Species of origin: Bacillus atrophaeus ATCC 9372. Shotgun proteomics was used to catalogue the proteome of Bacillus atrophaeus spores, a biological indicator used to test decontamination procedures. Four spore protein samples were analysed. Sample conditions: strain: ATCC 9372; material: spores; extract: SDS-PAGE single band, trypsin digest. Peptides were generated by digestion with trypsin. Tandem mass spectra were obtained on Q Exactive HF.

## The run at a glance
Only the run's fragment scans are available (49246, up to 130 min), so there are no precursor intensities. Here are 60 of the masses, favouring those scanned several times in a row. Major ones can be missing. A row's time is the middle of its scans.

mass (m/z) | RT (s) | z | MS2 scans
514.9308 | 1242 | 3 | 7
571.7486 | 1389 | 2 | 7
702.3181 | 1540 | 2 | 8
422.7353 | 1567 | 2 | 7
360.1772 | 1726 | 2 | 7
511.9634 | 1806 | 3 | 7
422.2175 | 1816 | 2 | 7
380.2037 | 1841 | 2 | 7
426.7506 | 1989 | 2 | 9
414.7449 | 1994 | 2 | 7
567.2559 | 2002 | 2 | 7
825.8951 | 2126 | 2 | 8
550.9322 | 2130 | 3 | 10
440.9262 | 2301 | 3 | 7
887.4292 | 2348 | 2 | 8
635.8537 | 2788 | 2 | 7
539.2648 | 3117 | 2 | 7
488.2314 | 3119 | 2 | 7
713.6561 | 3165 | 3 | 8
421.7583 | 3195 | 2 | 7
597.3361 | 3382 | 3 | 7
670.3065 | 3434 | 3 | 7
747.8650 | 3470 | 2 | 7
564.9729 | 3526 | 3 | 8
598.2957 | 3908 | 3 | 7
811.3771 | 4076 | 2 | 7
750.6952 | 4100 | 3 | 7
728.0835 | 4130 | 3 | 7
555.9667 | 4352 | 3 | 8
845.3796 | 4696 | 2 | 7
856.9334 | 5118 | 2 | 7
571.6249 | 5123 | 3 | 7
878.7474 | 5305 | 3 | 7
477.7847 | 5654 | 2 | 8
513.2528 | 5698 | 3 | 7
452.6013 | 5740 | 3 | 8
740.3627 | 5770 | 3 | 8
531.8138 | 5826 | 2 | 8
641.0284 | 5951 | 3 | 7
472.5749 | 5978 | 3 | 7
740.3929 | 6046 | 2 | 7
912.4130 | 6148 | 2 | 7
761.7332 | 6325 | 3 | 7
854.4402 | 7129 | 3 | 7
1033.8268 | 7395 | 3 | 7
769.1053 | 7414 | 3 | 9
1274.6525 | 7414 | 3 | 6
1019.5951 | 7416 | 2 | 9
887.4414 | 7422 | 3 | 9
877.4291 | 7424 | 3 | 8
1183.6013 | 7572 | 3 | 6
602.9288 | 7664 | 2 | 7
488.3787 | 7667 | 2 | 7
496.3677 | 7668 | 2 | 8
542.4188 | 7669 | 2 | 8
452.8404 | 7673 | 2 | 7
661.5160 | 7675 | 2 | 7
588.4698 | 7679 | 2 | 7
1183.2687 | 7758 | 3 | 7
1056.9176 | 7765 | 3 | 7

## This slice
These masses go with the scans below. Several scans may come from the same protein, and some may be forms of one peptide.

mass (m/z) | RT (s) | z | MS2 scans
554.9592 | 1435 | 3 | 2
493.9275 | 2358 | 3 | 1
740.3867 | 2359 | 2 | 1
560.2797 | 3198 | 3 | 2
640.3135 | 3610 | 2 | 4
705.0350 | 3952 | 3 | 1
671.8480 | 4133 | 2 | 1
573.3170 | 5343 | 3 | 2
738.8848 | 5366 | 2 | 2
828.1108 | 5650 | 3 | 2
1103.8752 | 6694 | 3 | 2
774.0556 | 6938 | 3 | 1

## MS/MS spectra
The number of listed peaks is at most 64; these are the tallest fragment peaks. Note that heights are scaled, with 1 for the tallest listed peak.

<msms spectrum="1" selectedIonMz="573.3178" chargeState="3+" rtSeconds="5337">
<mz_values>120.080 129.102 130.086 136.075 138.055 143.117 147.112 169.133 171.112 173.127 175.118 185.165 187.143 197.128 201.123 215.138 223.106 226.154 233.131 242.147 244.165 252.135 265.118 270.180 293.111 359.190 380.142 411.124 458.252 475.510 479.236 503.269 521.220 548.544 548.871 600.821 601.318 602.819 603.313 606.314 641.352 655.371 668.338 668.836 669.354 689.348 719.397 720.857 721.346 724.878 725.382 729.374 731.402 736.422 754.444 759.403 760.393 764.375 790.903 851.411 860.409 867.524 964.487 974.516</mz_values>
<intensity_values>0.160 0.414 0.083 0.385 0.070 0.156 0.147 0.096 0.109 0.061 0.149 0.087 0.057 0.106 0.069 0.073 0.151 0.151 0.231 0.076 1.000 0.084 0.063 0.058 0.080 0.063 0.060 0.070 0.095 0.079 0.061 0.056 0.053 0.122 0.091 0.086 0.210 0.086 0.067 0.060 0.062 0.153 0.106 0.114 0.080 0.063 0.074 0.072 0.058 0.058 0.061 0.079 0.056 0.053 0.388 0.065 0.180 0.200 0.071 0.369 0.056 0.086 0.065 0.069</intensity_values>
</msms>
Ranked matches:
* IKINGEVLSYELDPK (prob. 99%)
Protein: HTH cro/C1-type domain-containing protein (BATR1942_06255, A0ABM5LWZ9)
Interpreted peaks: y1-H2O 129.102, y1-NH3 130.086, immonium Y 136.075, y1 147.112, b3-H2O++ 169.133, LS-CO internal 173.127, LS internal 201.123, b4-H2O++ 226.154, y2 244.165, YE-CO internal 265.118, YE internal 293.111, y3 359.190, SYE internal 380.142, YELD internal 521.220, y5 601.318, b6 655.371, b13-NH3++ 729.374, b7-H2O 736.422, b7 754.444, y6 764.375, y7 851.411, b8 867.524, y8 964.487

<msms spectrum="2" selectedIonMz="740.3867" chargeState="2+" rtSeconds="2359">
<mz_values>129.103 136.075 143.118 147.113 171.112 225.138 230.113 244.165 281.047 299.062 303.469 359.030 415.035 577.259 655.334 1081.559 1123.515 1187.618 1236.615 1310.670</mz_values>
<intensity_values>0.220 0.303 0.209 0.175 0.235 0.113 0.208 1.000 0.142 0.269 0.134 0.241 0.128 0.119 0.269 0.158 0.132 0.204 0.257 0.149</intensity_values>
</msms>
Ranked matches:
* AVTQSESKYEIPK (prob. 90%)
Protein: HTH cro/C1-type domain-containing protein (BATR1942_06255, A0ABM5LWZ9)
Interpreted peaks: y1-H2O 129.103, immonium Y 136.075, a2 143.118, y1 147.113, b2 171.112, TQ internal 230.113, y2 244.165, y11++ 655.334, b10 1123.515, b11 1236.615

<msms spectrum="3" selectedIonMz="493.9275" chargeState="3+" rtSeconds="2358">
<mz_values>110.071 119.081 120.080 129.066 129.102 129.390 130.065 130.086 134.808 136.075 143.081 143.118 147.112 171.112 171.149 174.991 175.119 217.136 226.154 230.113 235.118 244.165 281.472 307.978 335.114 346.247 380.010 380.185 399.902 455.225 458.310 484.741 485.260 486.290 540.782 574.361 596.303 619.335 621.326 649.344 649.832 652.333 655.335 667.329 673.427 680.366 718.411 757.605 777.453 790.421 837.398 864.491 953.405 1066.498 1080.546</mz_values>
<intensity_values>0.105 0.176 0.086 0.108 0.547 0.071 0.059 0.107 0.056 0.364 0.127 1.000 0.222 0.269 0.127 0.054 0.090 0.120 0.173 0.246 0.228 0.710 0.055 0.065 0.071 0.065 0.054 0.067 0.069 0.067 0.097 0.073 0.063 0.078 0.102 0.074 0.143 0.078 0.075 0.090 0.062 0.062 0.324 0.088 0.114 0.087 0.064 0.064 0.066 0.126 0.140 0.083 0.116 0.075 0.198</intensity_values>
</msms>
Same neutral mass as scan 2, at another charge and at about the same time. The peaks in common include scan 2's b2, y1, y2 and y11++.
Ranked matches:
* AVTQSESKYEIPK (prob. 99%)
Protein: HTH cro/C1-type domain-containing protein (BATR1942_06255, A0ABM5LWZ9)
Interpreted peaks: y1-H2O 129.102, y1-NH3 130.086, immonium Y 136.075, a2 143.118, y1 147.112, b2 171.112, y2-H2O 226.154, TQ internal 230.113, y2 244.165, y4 486.290, y9++ 540.782, y10-NH3++ 596.303, y11++ 655.335, b12++ 667.329, y6 777.453, y7 864.491, y9 1080.546

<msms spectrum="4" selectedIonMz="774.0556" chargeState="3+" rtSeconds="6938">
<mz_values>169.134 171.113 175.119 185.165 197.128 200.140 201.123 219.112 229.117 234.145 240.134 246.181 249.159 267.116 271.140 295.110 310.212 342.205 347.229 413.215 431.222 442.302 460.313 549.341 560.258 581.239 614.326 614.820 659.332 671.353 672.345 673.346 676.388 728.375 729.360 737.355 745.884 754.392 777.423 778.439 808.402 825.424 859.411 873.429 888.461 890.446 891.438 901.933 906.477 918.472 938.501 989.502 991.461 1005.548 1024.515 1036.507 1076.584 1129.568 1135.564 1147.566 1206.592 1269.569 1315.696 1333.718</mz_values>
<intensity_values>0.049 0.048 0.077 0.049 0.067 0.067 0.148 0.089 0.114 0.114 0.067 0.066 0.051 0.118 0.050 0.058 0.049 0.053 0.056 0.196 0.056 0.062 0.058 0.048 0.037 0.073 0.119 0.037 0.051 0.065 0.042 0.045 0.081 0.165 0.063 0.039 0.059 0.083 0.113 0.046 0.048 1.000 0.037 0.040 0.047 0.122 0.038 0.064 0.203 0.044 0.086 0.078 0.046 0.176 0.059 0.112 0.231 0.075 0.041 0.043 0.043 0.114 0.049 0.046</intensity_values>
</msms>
Ranked matches:
* YLTALEEGNYDIIPGSFYVR (prob. 90%)
Protein: HTH cro/C1-type domain-containing protein (BATR1942_06255, A0ABM5LWZ9)
Interpreted peaks: y1 175.119, a2 249.159, DII internal 342.205, y7++ 413.215, b4-H2O 431.222, y5 671.353, b6-H2O 673.346, y6 728.375, y7-NH3 808.402, y7 825.424, b8-H2O 859.411, y8 938.501, b9 991.461, b11 1269.569

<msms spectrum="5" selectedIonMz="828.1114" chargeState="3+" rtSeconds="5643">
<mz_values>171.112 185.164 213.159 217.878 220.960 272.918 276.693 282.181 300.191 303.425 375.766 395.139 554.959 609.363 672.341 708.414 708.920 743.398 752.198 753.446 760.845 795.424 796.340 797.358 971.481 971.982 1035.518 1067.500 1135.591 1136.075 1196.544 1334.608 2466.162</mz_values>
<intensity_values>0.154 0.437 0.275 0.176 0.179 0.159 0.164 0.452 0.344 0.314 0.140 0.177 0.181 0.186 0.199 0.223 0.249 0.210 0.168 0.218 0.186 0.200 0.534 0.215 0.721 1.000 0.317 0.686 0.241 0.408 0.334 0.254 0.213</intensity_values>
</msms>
Ranked matches:
* VISLKPDLVLAHESAISSSADAMK (prob. 90%)
Protein: Lipoprotein (BATR1942_14510, A0ABN3ZF54)
Interpreted peaks: a2 185.164, b2 213.159, b3-H2O 282.181, b3 300.191, PDLVLA internal 609.363, b13++ 708.414, b13++ M+1 708.920, b7 753.446, y8 796.340, y19++ 971.481, y19++ M+1 971.982, y20++ 1035.518, y11 1067.500, y22++ 1135.591, y12 1196.544

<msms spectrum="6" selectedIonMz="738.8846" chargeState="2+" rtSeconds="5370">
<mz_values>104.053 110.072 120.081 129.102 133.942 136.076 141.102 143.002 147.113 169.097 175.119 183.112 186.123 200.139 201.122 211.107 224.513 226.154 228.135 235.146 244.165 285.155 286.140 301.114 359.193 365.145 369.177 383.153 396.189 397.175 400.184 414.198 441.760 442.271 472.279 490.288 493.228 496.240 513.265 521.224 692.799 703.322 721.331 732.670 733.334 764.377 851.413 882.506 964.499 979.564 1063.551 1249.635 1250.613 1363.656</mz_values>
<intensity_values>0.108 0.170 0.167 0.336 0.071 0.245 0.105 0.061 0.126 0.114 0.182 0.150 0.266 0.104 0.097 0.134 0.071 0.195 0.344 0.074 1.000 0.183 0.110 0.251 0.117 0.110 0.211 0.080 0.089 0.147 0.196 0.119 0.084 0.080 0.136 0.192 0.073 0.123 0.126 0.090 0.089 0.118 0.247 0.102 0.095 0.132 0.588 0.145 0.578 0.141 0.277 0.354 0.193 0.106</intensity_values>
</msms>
Against scan 1, the neutral mass is about 241.18 Da lighter. The peaks in common include scan 1's y1, y2, y3, y6, y7 and y8. Shifted by that mass: scan 1's b6 to 414.198 (b4 here), b7 to 513.265 (b5 here).
Ranked matches:
* INGEVLSYELDPK (prob. 99%)
Protein: HTH cro/C1-type domain-containing protein (BATR1942_06255, A0ABM5LWZ9)
Interpreted peaks: y1-H2O 129.102, immonium Y 136.076, y1 147.113, LS-H2O internal 183.112, a2 200.139, LS internal 201.122, b2-NH3 211.107, y2-H2O 226.154, b2 228.135, y2 244.165, b3 285.155, GEV internal 286.140, NGE internal 301.114, y3 359.193, b4-H2O 396.189, b4-NH3 397.175, NGEV internal 400.184, b4 414.198, y4 472.279, LSYE internal 493.228, b5-NH3 496.240, b5 513.265, YELD internal 521.224, y6 764.377, y7 851.413, y8 964.499, y9 1063.551, y11 1249.635, y12 1363.656

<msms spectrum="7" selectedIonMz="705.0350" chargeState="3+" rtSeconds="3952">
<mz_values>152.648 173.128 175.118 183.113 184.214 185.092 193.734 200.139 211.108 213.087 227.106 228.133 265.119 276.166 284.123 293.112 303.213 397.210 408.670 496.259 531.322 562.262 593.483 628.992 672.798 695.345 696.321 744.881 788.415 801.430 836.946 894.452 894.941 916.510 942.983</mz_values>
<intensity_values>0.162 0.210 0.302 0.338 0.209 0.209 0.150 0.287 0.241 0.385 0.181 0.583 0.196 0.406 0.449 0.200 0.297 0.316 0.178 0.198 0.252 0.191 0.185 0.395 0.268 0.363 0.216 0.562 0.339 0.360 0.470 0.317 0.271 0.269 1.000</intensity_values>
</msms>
Ranked matches:
* LNPDAIVTADGEKAADVEKR isolated at M+1 (prob. 99%)
Protein: Lipoprotein (BATR1942_14510, A0ABN3ZF54)
Interpreted peaks: y1 175.118, PD-CO internal 185.092, a2 200.139, b2-NH3 211.108, PD internal 213.087, b2 228.133, PDA internal 284.123, y2 303.213, y4 531.322, y18+++ 628.992, y13++ 695.345, y14++ 744.881, y7 788.415, y15++ 801.430, y16++ 836.946, y17++ 894.452, y8 916.510, y18++ 942.983

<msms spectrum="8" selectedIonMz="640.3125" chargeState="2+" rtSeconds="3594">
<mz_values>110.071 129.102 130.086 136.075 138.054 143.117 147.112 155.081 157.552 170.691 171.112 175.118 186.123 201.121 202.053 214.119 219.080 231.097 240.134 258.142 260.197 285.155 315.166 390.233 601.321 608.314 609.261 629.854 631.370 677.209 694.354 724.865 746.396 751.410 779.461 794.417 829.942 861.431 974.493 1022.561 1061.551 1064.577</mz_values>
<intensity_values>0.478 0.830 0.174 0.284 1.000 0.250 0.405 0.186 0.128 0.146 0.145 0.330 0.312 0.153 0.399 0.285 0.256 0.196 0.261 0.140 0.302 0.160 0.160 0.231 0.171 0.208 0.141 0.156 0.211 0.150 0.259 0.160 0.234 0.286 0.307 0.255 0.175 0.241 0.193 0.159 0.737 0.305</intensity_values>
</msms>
Ranked matches:
* AM(ox)SLDDLQAATK (prob. 99%)
Protein: HTH cro/C1-type domain-containing protein (BATR1942_06255, A0ABM5LWZ9)
Interpreted peaks: y1-H2O 129.102, y1-NH3 130.086, y1 147.112, b2-CH4SO 155.081, b2 219.080, y4 390.233, precursor-CH4SO++ 608.314, y6 631.370, y7 746.396, y8 861.431, y10 1061.551

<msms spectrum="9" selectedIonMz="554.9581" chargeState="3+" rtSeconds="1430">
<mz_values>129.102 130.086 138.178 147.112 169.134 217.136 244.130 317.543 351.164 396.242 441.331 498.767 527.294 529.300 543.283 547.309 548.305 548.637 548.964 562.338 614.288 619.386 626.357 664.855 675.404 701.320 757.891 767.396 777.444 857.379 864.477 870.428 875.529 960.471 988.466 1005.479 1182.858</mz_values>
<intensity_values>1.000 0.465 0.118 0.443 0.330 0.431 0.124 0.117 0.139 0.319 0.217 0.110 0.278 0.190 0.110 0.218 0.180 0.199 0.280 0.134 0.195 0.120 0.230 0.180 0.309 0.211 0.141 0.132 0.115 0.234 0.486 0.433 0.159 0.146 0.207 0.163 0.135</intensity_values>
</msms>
Ranked matches:
* VRDENSSSLKEGTLK (prob. 90%)
Protein: HTH cro/C1-type domain-containing protein (BATR1942_06255, A0ABM5LWZ9)
Interpreted peaks: y1-H2O 129.102, y1-NH3 130.086, y1 147.112, b6++ 351.164, y5-H2O 529.300, y5 547.309, b5 614.288, y6 675.404, b6 701.320, b8-H2O 857.379, a9 960.471, b9 988.466

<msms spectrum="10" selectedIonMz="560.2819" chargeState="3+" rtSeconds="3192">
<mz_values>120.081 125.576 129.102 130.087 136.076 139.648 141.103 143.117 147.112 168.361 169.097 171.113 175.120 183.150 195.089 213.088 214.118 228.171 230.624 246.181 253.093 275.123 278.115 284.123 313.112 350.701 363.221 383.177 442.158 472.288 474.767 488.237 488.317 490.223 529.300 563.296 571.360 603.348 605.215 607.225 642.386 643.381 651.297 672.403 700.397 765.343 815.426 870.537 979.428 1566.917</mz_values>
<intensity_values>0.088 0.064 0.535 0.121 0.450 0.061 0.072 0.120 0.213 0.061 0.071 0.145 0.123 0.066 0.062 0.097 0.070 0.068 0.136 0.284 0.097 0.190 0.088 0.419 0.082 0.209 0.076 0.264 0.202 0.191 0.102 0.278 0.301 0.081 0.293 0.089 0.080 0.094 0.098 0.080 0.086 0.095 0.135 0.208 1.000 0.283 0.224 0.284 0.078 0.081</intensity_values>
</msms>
Ranked matches:
* HHNVYNVDPDLVTR (prob. 99%)
Protein: Lipoprotein (BATR1942_14510, A0ABN3ZF54)
Interpreted peaks: immonium Y 136.076, y1 175.120, b3++ 195.089, DP internal 213.088, NV internal 214.118, b2 275.123, YN internal 278.115, y6++ 350.701, b6++ 383.177, b4 488.237, y4 488.317, b8++ 490.223, y5 603.348, b5 651.297, y6 700.397, b6 765.343, y7 815.426, b8 979.428

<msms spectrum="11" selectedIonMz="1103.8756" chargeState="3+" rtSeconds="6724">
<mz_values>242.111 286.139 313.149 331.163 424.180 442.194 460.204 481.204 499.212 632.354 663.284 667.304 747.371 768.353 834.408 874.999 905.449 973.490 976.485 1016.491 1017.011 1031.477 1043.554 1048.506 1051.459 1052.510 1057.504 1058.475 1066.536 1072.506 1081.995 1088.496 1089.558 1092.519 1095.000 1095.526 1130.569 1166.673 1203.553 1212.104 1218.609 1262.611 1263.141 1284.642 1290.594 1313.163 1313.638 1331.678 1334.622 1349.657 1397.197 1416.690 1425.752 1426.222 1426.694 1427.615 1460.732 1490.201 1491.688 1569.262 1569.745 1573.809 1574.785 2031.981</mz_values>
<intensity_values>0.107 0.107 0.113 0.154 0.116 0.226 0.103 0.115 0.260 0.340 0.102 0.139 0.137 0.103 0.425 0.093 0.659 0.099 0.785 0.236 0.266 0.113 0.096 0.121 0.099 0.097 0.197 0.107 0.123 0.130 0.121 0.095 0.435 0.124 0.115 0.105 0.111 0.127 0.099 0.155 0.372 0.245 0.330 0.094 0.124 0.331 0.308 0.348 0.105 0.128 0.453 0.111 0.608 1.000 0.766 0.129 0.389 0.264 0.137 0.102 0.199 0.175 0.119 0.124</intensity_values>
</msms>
Ranked matches:
* ATGTEGPATTYEVSGADKIELELAASDSAWIR (prob. 99%)
Protein: HTH cro/C1-type domain-containing protein (BATR1942_06255, A0ABM5LWZ9)
Interpreted peaks: b4-H2O 313.149, b4 331.163, b5-H2O 442.194, b5 460.204, b6-H2O 499.212, y5 632.354, b8-H2O 667.304, y6 747.371, b9-H2O 768.353, y7 834.408, y8 905.449, y9 976.485, y10 1089.558, y21++ 1130.569, y22++ 1212.104, y11 1218.609, y23++ 1262.611, y24++ 1313.163, y12 1331.678, y26++ 1397.197, y27-H2O++ 1416.690, y13 1460.732, y30++ 1569.262, y14 1573.809

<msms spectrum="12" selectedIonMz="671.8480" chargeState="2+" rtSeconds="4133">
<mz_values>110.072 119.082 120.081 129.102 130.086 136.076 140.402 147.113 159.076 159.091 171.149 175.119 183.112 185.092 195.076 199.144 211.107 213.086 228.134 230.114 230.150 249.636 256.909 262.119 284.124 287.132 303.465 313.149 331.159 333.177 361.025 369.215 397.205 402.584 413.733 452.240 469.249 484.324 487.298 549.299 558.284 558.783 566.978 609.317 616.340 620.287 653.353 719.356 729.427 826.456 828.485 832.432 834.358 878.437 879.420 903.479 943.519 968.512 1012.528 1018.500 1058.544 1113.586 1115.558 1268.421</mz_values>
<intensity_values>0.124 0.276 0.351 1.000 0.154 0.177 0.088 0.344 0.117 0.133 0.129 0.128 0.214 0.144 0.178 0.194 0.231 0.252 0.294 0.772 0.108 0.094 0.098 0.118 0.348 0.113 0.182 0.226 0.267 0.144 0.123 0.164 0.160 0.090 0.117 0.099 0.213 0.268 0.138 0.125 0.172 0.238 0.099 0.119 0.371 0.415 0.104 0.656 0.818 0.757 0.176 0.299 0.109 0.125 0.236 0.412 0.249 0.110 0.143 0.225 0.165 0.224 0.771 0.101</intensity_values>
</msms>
Ranked matches:
* LNPDAIVTADGEK (prob. 99%)
Protein: Lipoprotein (BATR1942_14510, A0ABN3ZF54)
Interpreted peaks: y1-H2O 129.102, y1-NH3 130.086, y1 147.113, b2-NH3 211.107, b2 228.134, PDA internal 284.124, y3 333.177, PDAI internal 397.205, y9++ 452.240, y11++ 558.284, y11++ M+1 558.783, y6 620.287, y7 719.356, y8 832.432, y9 903.479, y10 1018.500, y11 1115.558
Likely co-fragmented peptide: GATGDDVIELQAR, 2+, precursor 672.84. Ions: y1 175.119, b3 230.114, y4 487.298, y5 616.340, y6 729.427, y8 943.519, y9 1058.544

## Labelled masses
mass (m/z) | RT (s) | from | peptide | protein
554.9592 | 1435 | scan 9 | VRDENSSSLKEGTLK | HTH cro/C1-type domain-containing protein (A0ABM5LWZ9)
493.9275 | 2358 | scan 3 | AVTQSESKYEIPK | HTH cro/C1-type domain-containing protein (A0ABM5LWZ9)
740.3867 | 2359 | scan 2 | AVTQSESKYEIPK | HTH cro/C1-type domain-containing protein (A0ABM5LWZ9)
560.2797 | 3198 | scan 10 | HHNVYNVDPDLVTR | Lipoprotein (A0ABN3ZF54)
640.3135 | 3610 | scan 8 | AM(ox)SLDDLQAATK | HTH cro/C1-type domain-containing protein (A0ABM5LWZ9)
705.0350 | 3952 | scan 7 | LNPDAIVTADGEKAADVEKR isolated at M+1 | Lipoprotein (A0ABN3ZF54)
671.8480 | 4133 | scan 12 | LNPDAIVTADGEK | Lipoprotein (A0ABN3ZF54)
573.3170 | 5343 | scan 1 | IKINGEVLSYELDPK | HTH cro/C1-type domain-containing protein (A0ABM5LWZ9)
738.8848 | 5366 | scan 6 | INGEVLSYELDPK | HTH cro/C1-type domain-containing protein (A0ABM5LWZ9)
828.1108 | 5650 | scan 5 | VISLKPDLVLAHESAISSSADAMK | Lipoprotein (A0ABN3ZF54)
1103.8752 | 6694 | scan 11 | ATGTEGPATTYEVSGADKIELELAASDSAWIR | HTH cro/C1-type domain-containing protein (A0ABM5LWZ9)
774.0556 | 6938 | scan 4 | YLTALEEGNYDIIPGSFYVR | HTH cro/C1-type domain-containing protein (A0ABM5LWZ9)

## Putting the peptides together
- Scans 1, 2, 3, 4, 6, 8, 9 and 11: 7 peptides of HTH cro/C1-type domain-containing protein (BATR1942_06255, A0ABM5LWZ9). These scans cover residues 16-27, 32-51, 146-158, 200-246 and 273-287 of its 305 residues.
- Scans 5, 7, 10 and 12: 4 peptides of Lipoprotein (BATR1942_14510, A0ABN3ZF54). These scans cover residues 112-135, 251-270 and 281-294 of its 317 residues.